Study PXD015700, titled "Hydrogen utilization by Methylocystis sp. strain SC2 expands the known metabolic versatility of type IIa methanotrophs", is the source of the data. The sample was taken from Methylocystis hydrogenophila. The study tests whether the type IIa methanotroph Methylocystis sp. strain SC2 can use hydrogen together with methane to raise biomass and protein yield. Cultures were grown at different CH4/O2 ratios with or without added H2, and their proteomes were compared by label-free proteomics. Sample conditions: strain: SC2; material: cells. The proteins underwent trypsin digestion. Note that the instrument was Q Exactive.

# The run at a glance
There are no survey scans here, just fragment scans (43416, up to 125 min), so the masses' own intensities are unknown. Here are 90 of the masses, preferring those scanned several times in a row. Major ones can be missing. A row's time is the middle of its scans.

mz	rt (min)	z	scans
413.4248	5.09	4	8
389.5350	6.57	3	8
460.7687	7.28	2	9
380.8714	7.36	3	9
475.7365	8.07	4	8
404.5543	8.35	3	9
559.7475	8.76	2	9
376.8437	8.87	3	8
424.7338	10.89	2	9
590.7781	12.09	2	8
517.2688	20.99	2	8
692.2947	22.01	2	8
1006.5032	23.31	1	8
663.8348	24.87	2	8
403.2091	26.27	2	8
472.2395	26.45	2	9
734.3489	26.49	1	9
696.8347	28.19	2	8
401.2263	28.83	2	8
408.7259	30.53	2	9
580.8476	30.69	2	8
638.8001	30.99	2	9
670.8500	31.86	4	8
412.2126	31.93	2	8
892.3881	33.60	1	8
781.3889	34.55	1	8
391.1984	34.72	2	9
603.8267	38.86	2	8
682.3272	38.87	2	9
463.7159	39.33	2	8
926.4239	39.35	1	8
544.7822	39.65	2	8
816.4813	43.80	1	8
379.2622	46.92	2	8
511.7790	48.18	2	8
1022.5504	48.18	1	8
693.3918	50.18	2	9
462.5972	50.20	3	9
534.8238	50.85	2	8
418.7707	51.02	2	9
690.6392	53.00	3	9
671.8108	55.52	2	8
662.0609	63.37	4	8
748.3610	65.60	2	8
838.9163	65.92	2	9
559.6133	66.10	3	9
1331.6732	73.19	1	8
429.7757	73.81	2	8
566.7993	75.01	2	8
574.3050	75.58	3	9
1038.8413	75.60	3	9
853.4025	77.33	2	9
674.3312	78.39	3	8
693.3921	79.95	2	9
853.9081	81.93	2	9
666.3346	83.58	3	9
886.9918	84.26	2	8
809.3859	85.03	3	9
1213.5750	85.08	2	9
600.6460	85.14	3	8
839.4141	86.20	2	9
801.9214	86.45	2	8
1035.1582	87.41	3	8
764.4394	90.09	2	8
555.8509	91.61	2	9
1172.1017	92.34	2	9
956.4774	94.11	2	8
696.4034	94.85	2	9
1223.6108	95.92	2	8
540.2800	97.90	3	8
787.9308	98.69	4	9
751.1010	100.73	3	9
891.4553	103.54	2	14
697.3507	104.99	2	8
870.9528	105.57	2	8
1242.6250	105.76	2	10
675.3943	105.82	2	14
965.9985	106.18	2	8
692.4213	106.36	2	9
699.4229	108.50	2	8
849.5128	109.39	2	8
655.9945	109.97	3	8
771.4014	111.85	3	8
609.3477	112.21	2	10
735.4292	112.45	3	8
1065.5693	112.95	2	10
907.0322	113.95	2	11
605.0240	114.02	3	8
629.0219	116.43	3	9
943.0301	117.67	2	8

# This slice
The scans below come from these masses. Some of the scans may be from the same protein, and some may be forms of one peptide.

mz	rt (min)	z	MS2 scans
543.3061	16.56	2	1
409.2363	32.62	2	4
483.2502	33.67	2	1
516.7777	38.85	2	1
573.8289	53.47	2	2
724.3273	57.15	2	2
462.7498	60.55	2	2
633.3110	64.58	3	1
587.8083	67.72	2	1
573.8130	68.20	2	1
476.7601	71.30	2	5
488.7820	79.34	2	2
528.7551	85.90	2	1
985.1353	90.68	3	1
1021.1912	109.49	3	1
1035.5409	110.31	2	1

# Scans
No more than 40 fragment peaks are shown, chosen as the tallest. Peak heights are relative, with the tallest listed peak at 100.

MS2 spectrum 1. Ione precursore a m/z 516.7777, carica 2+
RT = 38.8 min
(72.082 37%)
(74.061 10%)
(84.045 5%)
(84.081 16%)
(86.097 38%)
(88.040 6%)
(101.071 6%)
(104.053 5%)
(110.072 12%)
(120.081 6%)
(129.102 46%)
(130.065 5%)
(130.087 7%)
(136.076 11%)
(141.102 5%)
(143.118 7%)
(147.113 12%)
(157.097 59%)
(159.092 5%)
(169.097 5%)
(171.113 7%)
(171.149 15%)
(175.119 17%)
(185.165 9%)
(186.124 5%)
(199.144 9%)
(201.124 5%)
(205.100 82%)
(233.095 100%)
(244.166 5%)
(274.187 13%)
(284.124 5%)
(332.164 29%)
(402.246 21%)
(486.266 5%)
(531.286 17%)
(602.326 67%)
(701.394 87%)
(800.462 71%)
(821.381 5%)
What each peak is:
175.119  y(1) +R
402.246  y(4) +GVA
531.286  y(5) +E
602.326  y(6) +A
701.394  y(7) +V
800.462  y(8) +V
233.095  b(2) +TM
332.164  b(3) +V
74.061  a(1)
205.100  a(2)
129.102  internal GV-CO
143.118  internal VA-CO
157.097  internal GV
171.113  internal VA
171.149  internal VV-CO
199.144  internal VV
72.082  imm(V)
84.045  imm(E-H2O)
104.053  imm(M)
Best candidate: TMVVAEGVAR
Probability: 99%
From: 2-polyprenylphenol 6-hydroxylase (ubiB, A0A3G8M8Z3, Methylocystis rosea)

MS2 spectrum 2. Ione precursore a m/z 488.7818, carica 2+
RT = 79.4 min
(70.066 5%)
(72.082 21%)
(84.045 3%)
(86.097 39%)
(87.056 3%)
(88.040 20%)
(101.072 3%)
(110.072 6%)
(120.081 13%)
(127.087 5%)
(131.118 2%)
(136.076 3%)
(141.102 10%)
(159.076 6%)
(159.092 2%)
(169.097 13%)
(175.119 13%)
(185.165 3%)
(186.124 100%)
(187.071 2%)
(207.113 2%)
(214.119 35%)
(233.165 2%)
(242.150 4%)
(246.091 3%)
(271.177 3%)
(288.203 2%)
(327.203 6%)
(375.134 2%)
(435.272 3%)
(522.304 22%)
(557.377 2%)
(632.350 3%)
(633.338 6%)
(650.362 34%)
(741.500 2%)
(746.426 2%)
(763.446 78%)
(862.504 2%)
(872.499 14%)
What each peak is:
175.119  y(1) +R
288.203  y(2) +L
435.272  y(3) +F
522.304  y(4) +S
650.362  y(5) +Q
763.446  y(6) +L
214.119  b(2) +NV
327.203  b(3) +L
271.177  y(2)-NH3
632.350  y(5)-H2O
633.338  y(5)-NH3
746.426  y(6)-NH3
87.056  a(1)
186.124  a(2)
242.150  internal LQ
72.082  imm(V)
84.045  imm(Q-NH3)
86.097  imm(L/I)
101.072  imm(Q)
120.081  imm(F)
Best candidate: NVLQSFLR
Probability: 99%
From: 2-polyprenylphenol 6-hydroxylase (ubiB, A0A3G8M8Z3, Methylocystis rosea)

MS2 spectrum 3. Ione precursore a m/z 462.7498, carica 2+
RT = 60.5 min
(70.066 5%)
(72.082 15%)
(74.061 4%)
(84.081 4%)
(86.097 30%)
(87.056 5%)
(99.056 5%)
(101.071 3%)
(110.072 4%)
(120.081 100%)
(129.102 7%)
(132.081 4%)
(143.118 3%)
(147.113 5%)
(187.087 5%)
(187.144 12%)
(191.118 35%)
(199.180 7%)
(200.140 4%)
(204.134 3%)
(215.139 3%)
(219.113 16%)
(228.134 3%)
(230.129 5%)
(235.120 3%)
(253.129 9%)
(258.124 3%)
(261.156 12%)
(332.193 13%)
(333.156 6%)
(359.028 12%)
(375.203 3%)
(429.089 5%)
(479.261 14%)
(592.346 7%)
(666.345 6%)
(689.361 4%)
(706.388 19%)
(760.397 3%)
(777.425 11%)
What each peak is:
147.113  y(1) +K
204.134  y(2) +G
261.156  y(3) +G
332.193  y(4) +A
479.261  y(5) +F
592.346  y(6) +L
706.388  y(7) +N
777.425  y(8) +A
219.113  b(2) +FA
333.156  b(3) +N
129.102  y(1)-H2O
689.361  y(7)-NH3
760.397  y(8)-NH3
191.118  a(2)
200.140  internal NL-CO
228.134  internal NL
375.203  internal NLF
84.081  imm(K-NH3)
86.097  imm(L/I)
87.056  imm(N)
120.081  imm(F)
Best candidate: FANLFAGGK
Probability: 99%
From: 2-polyprenylphenol 6-hydroxylase (ubiB, A0A3G8M8Z3, Methylocystis rosea)

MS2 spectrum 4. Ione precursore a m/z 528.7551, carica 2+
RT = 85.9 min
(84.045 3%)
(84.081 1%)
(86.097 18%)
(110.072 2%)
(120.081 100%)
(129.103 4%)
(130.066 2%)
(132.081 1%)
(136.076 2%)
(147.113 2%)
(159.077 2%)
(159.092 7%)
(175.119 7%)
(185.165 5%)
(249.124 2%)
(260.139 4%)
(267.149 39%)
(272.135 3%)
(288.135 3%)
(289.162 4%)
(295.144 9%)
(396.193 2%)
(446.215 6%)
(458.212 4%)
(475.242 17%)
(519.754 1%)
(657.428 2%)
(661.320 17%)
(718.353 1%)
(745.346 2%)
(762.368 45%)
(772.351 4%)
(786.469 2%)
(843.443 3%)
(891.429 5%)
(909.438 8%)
What each peak is:
175.119  y(1) +R
289.162  y(2) +N
475.242  y(3) +W
661.320  y(4) +W
762.368  y(5) +T
909.438  y(6) +F
295.144  b(2) +FF
396.193  b(3) +T
272.135  y(2)-NH3
458.212  y(3)-NH3
745.346  y(5)-NH3
891.429  y(6)-H2O
446.215  y(6)-H2O²⁺
267.149  a(2)
519.754  precursor-H2O²⁺
249.124  internal FT
260.139  internal TW-CO
288.135  internal TW
120.081  imm(F)
159.092  imm(W)
Best candidate: FFTWWNR
Probability: 99%
From: NADH:ubiquinone oxidoreductase subunit NDUFA12 (EHO51_04250, A0A3G8M233, Methylocystis rosea)

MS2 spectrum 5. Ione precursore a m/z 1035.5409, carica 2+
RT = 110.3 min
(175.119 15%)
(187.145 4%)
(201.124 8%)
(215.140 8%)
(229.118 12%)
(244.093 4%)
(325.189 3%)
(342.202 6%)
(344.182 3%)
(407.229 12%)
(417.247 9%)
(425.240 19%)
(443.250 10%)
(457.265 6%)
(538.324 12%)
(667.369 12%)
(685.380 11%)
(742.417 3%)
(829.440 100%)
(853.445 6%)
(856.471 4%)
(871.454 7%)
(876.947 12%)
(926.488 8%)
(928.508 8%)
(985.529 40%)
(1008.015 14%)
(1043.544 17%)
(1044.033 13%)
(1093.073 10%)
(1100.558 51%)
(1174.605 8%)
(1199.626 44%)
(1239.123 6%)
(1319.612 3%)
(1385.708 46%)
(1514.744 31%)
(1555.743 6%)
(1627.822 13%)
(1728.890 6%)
What each peak is:
175.119  y(1) +R
417.247  y(3) +IE
829.440  y(7)
928.508  y(8) +V
985.529  y(9) +G
1100.558  y(10) +D
1199.626  y(11) +V
1385.708  y(12) +W
1514.744  y(13) +E
1627.822  y(14) +L
1728.890  y(15) +T
229.118  b(2) +EV
342.202  b(3) +L
443.250  b(4) +T
685.380  b(6) +LE
871.454  b(7) +W
425.240  b(4)-H2O
538.324  b(5)-H2O
667.369  b(6)-H2O
853.445  b(7)-H2O
201.124  a(2)
187.145  internal LT-CO
215.140  internal LT
344.182  internal TLE
457.265  internal LTLE
Best candidate: EVLTLEWVDGVPLSDIER
Probability: 99%
From: 2-polyprenylphenol 6-hydroxylase (ubiB, A0A3G8M8Z3, Methylocystis rosea)

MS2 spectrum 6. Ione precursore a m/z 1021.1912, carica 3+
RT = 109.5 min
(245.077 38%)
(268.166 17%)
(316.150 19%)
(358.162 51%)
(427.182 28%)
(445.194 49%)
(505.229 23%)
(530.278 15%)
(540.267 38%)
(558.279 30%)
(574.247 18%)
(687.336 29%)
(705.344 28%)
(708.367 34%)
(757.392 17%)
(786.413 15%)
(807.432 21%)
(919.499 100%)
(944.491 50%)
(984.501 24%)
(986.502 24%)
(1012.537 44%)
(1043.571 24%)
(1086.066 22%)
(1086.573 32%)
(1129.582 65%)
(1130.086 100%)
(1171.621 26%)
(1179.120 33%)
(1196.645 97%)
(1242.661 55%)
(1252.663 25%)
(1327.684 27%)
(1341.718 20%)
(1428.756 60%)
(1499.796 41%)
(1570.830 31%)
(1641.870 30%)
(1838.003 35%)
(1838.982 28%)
What each peak is:
708.367  y(6)
807.432  y(7) +V
944.491  y(8) +H
1043.571  y(9) +V
1171.621  y(10) +Q
1242.661  y(11) +A
1341.718  y(12) +V
1428.756  y(13) +S
1499.796  y(14) +A
1570.830  y(15) +A
1641.870  y(16) +A
1838.003  y(18) +PV
919.499  y(18)²⁺
1012.537  y(20)²⁺ +GE
1086.066  y(21)²⁺ +F
1129.582  y(22)²⁺ +S
1179.120  y(23)²⁺ +V
1252.663  y(24)²⁺ +F
316.150  b(3) +SID
445.194  b(4) +E
558.279  b(5) +L
705.344  b(6) +F
427.182  b(4)-H2O
540.267  b(5)-H2O
687.336  b(6)-H2O
786.413  b(7)-H2O
245.077  internal DE
268.166  internal PVA
358.162  internal IDE
505.229  internal DELF
1086.573  y(21)²⁺+i
1130.086  y(22)²⁺+i
Best candidate: SIDELFVSFGEPVAAASVAQVHVAQAQYK
Probability: 99%
From: 2-polyprenylphenol 6-hydroxylase (ubiB, A0A3G8M8Z3, Methylocystis rosea)

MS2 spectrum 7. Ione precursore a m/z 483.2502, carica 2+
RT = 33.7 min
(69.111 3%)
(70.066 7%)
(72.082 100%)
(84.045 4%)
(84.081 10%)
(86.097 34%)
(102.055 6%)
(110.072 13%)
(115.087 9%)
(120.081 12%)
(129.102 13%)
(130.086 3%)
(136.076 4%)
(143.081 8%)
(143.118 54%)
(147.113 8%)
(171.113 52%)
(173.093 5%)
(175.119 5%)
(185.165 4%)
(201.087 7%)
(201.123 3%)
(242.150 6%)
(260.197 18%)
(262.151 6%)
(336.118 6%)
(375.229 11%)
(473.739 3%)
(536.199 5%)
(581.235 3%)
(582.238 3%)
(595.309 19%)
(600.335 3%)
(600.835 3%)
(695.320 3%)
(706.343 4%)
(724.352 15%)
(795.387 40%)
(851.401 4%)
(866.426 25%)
What each peak is:
147.113  y(1) +K
260.197  y(2) +L
595.309  y(5) +GYD
724.352  y(6) +E
795.387  y(7) +A
866.426  y(8) +A
171.113  b(2) +VA
242.150  b(3) +A
129.102  y(1)-H2O
130.086  y(1)-NH3
706.343  y(6)-H2O
143.118  a(2)
115.087  internal AA-CO
143.081  internal AA
173.093  internal AE-CO
201.087  internal AE
336.118  internal GYD
72.082  imm(V)
84.045  imm(E-H2O)
84.081  imm(K-NH3)
86.097  imm(L/I)
102.055  imm(E)
136.076  imm(Y)
Best candidate: VAAEGYDLK
Probability: 99%
From: 2-polyprenylphenol 6-hydroxylase (ubiB, A0A3G8M8Z3, Methylocystis rosea)

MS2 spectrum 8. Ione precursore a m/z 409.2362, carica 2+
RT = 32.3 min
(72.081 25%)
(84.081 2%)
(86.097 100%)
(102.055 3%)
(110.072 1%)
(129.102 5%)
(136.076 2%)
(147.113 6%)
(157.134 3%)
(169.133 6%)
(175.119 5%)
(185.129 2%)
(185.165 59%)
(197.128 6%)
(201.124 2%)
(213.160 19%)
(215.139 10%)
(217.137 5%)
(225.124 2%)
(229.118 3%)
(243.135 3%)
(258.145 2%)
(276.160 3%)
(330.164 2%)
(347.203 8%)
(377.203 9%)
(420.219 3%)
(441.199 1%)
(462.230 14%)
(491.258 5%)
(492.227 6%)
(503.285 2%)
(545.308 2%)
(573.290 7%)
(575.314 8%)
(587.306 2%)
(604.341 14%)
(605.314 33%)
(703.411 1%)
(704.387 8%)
What each peak is:
147.113  y(1) +K
377.203  y(3) +TE
492.227  y(4) +D
605.314  y(5) +L
704.387  y(6) +V
213.160  b(2) +LV
129.102  y(1)-H2O
258.145  y(2)-H2O
587.306  y(5)-H2O
185.165  a(2)
201.124  internal LD-CO
229.118  internal LD
330.164  internal LDT
72.081  imm(V)
84.081  imm(K-NH3)
86.097  imm(L/I)
102.055  imm(E)
Best candidate: LVLDTEK
Probability: 99%
From: Small ribosomal subunit protein bS16 (rpsP, A0A3G8M7C3, Methylocystis rosea)

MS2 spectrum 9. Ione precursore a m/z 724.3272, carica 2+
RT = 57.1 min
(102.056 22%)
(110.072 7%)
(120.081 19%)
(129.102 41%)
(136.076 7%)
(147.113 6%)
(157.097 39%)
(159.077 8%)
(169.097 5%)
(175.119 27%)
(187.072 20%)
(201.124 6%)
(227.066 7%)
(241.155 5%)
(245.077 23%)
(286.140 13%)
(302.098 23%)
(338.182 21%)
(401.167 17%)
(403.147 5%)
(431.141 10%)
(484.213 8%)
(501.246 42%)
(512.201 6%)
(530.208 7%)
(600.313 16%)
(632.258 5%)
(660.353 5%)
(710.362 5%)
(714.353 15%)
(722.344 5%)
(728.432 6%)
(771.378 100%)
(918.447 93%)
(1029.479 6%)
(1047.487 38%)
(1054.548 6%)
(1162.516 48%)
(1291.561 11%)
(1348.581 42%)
What each peak is:
175.119  y(1) +R
338.182  y(2) +Y
501.246  y(3) +Y
600.313  y(4) +V
714.353  y(5) +N
771.378  y(6) +G
918.447  y(7) +F
1047.487  y(8) +E
1162.516  y(9) +D
1291.561  y(10) +E
1348.581  y(11) +G
157.097  b(2) +VG
286.140  b(3) +E
401.167  b(4) +D
530.208  b(5) +E
1029.479  y(8)-H2O
512.201  b(5)-H2O
129.102  a(2)
159.077  internal GE-CO
187.072  internal GE
227.066  internal ED-H2O
245.077  internal ED
302.098  internal GED
431.141  internal GEDE
102.056  imm(E)
120.081  imm(F)
136.076  imm(Y)
Best candidate: VGEDEFGNVYYR
Probability: 99%
From: NADH:ubiquinone oxidoreductase subunit NDUFA12 (EHO51_04250, A0A3G8M233, Methylocystis rosea)

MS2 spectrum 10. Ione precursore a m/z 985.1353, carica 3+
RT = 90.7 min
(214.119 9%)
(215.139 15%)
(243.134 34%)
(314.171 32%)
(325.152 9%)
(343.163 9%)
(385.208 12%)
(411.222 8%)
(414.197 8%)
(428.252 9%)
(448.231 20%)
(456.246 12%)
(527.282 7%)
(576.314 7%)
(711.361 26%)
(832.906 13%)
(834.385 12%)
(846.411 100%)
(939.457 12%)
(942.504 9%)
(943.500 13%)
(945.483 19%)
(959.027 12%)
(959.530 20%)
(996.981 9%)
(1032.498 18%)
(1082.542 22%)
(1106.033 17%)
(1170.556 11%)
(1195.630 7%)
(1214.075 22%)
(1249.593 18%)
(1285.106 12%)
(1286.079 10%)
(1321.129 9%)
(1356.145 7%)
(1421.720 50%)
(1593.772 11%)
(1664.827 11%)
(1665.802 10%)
What each peak is:
448.231  y(3) +WSR
846.411  y(7)
945.483  y(8) +V
1082.542  y(9) +H
1195.630  y(10) +I
1421.720  y(12) +PE
711.361  y(12)²⁺
1593.772  y(14) +GD
1664.827  y(15) +A
832.906  y(15)²⁺
939.457  y(17)²⁺ +NV
996.981  y(18)²⁺ +D
1032.498  y(19)²⁺ +A
1106.033  y(20)²⁺ +F
1170.556  y(21)²⁺ +E
1214.075  y(22)²⁺ +S
1249.593  y(23)²⁺ +A
1285.106  y(24)²⁺ +A
1356.145  y(26)²⁺ +AA
243.134  b(2) +LE
314.171  b(3) +A
385.208  b(4) +A
456.246  b(5) +A
527.282  b(6) +A
215.139  a(2)
428.252  a(5)
214.119  internal NV
343.163  internal EAAA
576.314  internal PEIHV
Best candidate: LEAAAASEFADNVAGDPEIHVPSVDWSR
Probability: 99%
From: 2-polyprenylphenol 6-hydroxylase (ubiB, A0A3G8M8Z3, Methylocystis rosea)

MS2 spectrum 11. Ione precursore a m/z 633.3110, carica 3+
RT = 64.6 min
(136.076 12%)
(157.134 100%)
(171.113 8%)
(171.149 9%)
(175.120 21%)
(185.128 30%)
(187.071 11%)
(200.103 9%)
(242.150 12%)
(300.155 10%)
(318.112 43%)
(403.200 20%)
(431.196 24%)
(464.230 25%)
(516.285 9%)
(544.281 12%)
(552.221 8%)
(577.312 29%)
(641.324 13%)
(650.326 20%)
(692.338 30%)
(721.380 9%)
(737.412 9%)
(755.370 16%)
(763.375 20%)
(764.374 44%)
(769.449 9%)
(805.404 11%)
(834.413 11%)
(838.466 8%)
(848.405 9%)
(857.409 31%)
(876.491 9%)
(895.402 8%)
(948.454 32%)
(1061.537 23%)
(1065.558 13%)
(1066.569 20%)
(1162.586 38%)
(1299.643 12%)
What each peak is:
175.120  y(1) +R
464.230  y(4) +SMA
577.312  y(5) +I
692.338  y(6) +D
763.375  y(7) +A
834.413  y(8) +A
948.454  y(9) +N
1061.537  y(10) +I
1162.586  y(11) +T
1299.643  y(12) +H
650.326  y(12)²⁺
764.374  y(14)²⁺ +PM
857.409  y(16)²⁺ +GE
185.128  b(2) +AI
242.150  b(3) +G
641.324  y(12)-H2O²⁺
755.370  y(14)-H2O²⁺
848.405  y(16)-H2O²⁺
157.134  a(2)
171.113  internal IG
187.071  internal GE
300.155  internal IGE
403.200  internal ISMA
Best candidate: AIGEPMHTINAADISMAR
Probability: 99%
From: 2-polyprenylphenol 6-hydroxylase (ubiB, A0A3G8M8Z3, Methylocystis rosea)

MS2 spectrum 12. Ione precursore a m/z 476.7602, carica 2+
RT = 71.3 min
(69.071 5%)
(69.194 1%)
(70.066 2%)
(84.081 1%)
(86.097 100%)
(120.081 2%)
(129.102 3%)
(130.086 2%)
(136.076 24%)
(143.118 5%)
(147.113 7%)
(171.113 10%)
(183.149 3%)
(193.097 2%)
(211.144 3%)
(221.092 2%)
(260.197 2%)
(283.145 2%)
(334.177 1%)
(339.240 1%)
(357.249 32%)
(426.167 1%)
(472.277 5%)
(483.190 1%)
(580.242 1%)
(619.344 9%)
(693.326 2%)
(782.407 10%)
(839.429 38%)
What each peak is:
147.113  y(1) +K
260.197  y(2) +L
357.249  y(3) +P
472.277  y(4) +D
619.344  y(5) +F
782.407  y(6) +Y
839.429  y(7) +G
171.113  b(2) +IG
334.177  b(3) +Y
693.326  b(6) +FDP
129.102  y(1)-H2O
130.086  y(1)-NH3
339.240  y(3)-H2O
143.118  a(2)
183.149  internal PL-CO
193.097  internal GY-CO
211.144  internal PL
221.092  internal GY
426.167  internal YFD
483.190  internal GYFD
70.066  imm(P)
84.081  imm(K-NH3)
86.097  imm(L/I)
120.081  imm(F)
136.076  imm(Y)
Best candidate: IGYFDPLK
Probability: 99%
From: Small ribosomal subunit protein bS16 (rpsP, A0A3G8M7C3, Methylocystis rosea)

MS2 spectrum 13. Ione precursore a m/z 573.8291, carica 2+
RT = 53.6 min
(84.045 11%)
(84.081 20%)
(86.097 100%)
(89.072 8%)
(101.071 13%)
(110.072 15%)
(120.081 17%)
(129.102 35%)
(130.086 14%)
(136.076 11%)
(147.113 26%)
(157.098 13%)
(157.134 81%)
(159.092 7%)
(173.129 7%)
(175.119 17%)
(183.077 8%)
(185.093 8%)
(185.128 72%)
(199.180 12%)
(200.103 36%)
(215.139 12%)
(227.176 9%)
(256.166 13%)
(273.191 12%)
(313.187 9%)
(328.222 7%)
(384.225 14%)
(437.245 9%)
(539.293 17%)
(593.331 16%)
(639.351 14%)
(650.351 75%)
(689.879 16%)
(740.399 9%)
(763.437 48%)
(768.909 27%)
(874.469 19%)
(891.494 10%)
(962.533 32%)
What each peak is:
147.113  y(1) +K
593.331  y(5)
650.351  y(6) +G
763.437  y(7) +I
891.494  y(8) +Q
962.533  y(9) +A
185.128  b(2) +AL
256.166  b(3) +A
384.225  b(4) +Q
129.102  y(1)-H2O
130.086  y(1)-NH3
874.469  y(8)-NH3
437.245  y(8)-H2O²⁺
157.134  a(2)
157.098  internal PS-CO
185.093  internal PS
200.103  internal AQ
313.187  internal LAQ
84.045  imm(Q-NH3)
84.081  imm(K-NH3)
86.097  imm(L/I)
101.071  imm(Q)
136.076  imm(Y)
Best candidate: ALAQIGPSYVK
Probability: 99%
From: 2-polyprenylphenol 6-hydroxylase (ubiB, A0A3G8M8Z3, Methylocystis rosea)

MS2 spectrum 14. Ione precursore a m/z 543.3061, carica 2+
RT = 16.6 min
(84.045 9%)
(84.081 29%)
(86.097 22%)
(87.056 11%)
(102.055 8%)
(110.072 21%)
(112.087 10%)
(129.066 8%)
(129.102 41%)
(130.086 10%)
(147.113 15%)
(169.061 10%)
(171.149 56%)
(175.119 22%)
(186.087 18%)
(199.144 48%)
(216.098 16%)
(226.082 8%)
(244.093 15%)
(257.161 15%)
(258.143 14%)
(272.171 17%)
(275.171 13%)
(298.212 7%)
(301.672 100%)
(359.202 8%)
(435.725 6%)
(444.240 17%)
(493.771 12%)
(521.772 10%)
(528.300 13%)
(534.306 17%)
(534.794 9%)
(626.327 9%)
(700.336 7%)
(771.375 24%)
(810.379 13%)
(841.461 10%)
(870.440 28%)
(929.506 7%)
What each peak is:
175.119  y(1) +R
272.171  y(2) +P
359.202  y(3) +S
301.672  y(5)²⁺ +SR
444.240  y(8)²⁺ +VAD
493.771  y(9)²⁺ +V
199.144  b(2) +VV
298.212  b(3) +V
700.336  y(6)-NH3
771.375  y(7)-NH3
870.440  y(8)-NH3
435.725  y(8)-NH3²⁺
171.149  a(2)
534.306  precursor-H2O²⁺
534.794  precursor-NH3²⁺
112.087  imm(R-NH3)
Best candidate: VVVADSRSPR
Probability: 99%
From: Small ribosomal subunit protein bS16 (rpsP, A0A3G8M7C3, Methylocystis rosea)

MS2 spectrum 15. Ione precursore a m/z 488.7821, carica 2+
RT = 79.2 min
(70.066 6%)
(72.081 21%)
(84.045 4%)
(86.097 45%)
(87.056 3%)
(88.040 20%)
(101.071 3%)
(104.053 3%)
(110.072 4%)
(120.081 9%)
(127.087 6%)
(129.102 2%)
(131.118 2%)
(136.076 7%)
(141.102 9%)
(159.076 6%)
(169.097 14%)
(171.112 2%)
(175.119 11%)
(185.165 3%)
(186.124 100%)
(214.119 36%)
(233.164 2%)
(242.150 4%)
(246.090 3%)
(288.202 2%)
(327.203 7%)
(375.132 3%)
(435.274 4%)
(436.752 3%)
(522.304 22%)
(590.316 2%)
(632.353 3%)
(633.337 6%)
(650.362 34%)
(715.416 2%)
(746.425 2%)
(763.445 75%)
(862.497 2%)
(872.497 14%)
The same precursor as scan 2 and at about the same time. Shared peaks include that scan's b(2), b(3), y(1), y(2), y(3), y(4), y(5) and y(6).
What each peak is:
175.119  y(1) +R
288.202  y(2) +L
435.274  y(3) +F
522.304  y(4) +S
650.362  y(5) +Q
763.445  y(6) +L
214.119  b(2) +NV
327.203  b(3) +L
632.353  y(5)-H2O
633.337  y(5)-NH3
746.425  y(6)-NH3
87.056  a(1)
186.124  a(2)
242.150  internal LQ
72.081  imm(V)
84.045  imm(Q-NH3)
86.097  imm(L/I)
101.071  imm(Q)
120.081  imm(F)
Best candidate: NVLQSFLR
Probability: 99%
From: 2-polyprenylphenol 6-hydroxylase (ubiB, A0A3G8M8Z3, Methylocystis rosea)

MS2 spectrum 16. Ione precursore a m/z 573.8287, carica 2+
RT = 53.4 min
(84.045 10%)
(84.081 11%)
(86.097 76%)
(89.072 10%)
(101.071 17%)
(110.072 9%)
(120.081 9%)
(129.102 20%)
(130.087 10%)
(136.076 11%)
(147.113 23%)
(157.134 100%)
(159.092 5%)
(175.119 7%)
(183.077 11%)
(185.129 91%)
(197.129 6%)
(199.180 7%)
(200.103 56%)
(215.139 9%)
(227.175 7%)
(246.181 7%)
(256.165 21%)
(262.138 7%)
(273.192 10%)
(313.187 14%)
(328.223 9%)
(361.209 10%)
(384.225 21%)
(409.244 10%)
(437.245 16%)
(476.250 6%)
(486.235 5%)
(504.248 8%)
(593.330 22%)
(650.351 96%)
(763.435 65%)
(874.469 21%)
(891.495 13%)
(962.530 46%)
Same precursor as scan 13 and at about the same time. Recurring here: that scan's b(3), b(4), y(1), y(5), y(6), y(7), y(8) and y(9).
What each peak is:
147.113  y(1) +K
246.181  y(2) +V
409.244  y(3) +Y
593.330  y(5) +PS
650.351  y(6) +G
763.435  y(7) +I
891.495  y(8) +Q
962.530  y(9) +A
185.129  b(2) +AL
256.165  b(3) +A
384.225  b(4) +Q
129.102  y(1)-H2O
130.087  y(1)-NH3
874.469  y(8)-NH3
437.245  y(8)-H2O²⁺
157.134  a(2)
200.103  internal AQ
313.187  internal LAQ
84.045  imm(Q-NH3)
84.081  imm(K-NH3)
86.097  imm(L/I)
101.071  imm(Q)
136.076  imm(Y)
Best candidate: ALAQIGPSYVK
Probability: 99%
From: 2-polyprenylphenol 6-hydroxylase (ubiB, A0A3G8M8Z3, Methylocystis rosea)

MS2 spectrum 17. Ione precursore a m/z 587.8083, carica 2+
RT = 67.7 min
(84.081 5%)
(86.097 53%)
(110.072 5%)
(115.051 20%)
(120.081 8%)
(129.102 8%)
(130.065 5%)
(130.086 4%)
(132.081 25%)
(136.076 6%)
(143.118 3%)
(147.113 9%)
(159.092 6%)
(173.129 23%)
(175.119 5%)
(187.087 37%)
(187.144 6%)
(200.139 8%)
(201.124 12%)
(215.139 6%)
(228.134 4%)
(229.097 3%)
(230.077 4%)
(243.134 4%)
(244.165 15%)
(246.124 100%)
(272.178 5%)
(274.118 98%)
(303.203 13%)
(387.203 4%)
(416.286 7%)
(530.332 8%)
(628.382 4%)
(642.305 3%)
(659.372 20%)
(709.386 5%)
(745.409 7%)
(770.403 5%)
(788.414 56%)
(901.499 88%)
What each peak is:
147.113  y(1) +K
303.203  y(3) +GV
416.286  y(4) +L
530.332  y(5) +N
659.372  y(6) +E
788.414  y(7) +E
901.499  y(8) +I
274.118  b(2) +SW
387.203  b(3) +I
129.102  y(1)-H2O
130.086  y(1)-NH3
770.403  y(7)-H2O
246.124  a(2)
200.139  internal NL-CO
215.139  internal IE-CO
228.134  internal NL
243.134  internal IE
84.081  imm(K-NH3)
86.097  imm(L/I)
159.092  imm(W)
Best candidate: SWIEENLGVK
Probability: 99%
From: 2-polyprenylphenol 6-hydroxylase (ubiB, A0A3G8M8Z3, Methylocystis rosea)

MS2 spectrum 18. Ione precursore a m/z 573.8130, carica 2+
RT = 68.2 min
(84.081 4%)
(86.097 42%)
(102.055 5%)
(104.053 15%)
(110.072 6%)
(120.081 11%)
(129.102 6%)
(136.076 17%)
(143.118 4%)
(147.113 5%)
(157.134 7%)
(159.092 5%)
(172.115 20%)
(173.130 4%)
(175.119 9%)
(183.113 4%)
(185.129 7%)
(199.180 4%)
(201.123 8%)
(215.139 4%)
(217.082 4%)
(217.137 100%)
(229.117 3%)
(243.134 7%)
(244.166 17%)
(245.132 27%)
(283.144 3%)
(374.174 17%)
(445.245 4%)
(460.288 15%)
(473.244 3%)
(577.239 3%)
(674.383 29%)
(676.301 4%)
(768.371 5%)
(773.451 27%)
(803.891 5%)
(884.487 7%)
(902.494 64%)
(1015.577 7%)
What each peak is:
175.119  y(1) +R
460.288  y(4) +TLA
674.383  y(6) +VD
773.451  y(7) +V
902.494  y(8) +E
1015.577  y(9) +I
245.132  b(2) +MI
374.174  b(3) +E
473.244  b(4) +V
884.487  y(8)-H2O
217.137  a(2)
445.245  a(4)
157.134  internal LA-CO
185.129  internal LA
201.123  internal EV-CO
215.139  internal TL
217.082  internal DT
229.117  internal EV
243.134  internal IE
86.097  imm(L/I)
102.055  imm(E)
104.053  imm(M)
Best candidate: MIEVVDTLAR
Probability: 99%
From: 2-polyprenylphenol 6-hydroxylase (ubiB, A0A3G8M8Z3, Methylocystis rosea)

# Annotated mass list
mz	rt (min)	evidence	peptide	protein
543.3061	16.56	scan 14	VVVADSRSPR	rpsP
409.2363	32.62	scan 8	LVLDTEK	rpsP
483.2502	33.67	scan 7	VAAEGYDLK	ubiB
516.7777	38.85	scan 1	TMVVAEGVAR	ubiB
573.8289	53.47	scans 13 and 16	ALAQIGPSYVK	ubiB
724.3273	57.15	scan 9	VGEDEFGNVYYR	NADH:ubiquinone oxidoreductase subunit NDUFA12 (A0A3G8M233)
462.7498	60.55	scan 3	FANLFAGGK	ubiB
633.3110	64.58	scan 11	AIGEPMHTINAADISMAR	ubiB
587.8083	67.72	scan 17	SWIEENLGVK	ubiB
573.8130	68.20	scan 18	MIEVVDTLAR	ubiB
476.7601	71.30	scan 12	IGYFDPLK	rpsP
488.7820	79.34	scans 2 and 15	NVLQSFLR	ubiB
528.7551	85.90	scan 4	FFTWWNR	NADH:ubiquinone oxidoreductase subunit NDUFA12 (A0A3G8M233)
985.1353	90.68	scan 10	LEAAAASEFADNVAGDPEIHVPSVDWSR	ubiB
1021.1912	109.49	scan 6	SIDELFVSFGEPVAAASVAQVHVAQAQYK	ubiB
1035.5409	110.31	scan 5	EVLTLEWVDGVPLSDIER	ubiB

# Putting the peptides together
- Scans 1, 2, 3, 5, 6, 7, 10, 11, 13, 15, 16, 17 and 18: 11 peptides of 2-polyprenylphenol 6-hydroxylase (ubiB, A0A3G8M8Z3, Methylocystis rosea). These scans cover residues 42-50, 61-71, 117-145, 190-199, 209-236, 240-266, 271-278, 362-379, 405-414 and 432-441 of its 521 residues.
- Scans 4 and 9: 2 peptides of NADH:ubiquinone oxidoreductase subunit NDUFA12 (EHO51_04250, A0A3G8M233, Methylocystis rosea). These scans cover residues 7-13 and 29-40 of its 135 residues.
- Scans 8, 12 and 14: 3 peptides of Small ribosomal subunit protein bS16 (rpsP, A0A3G8M7C3, Methylocystis rosea). These scans cover residues 20-29, 37-44 and 52-58 of its 119 residues.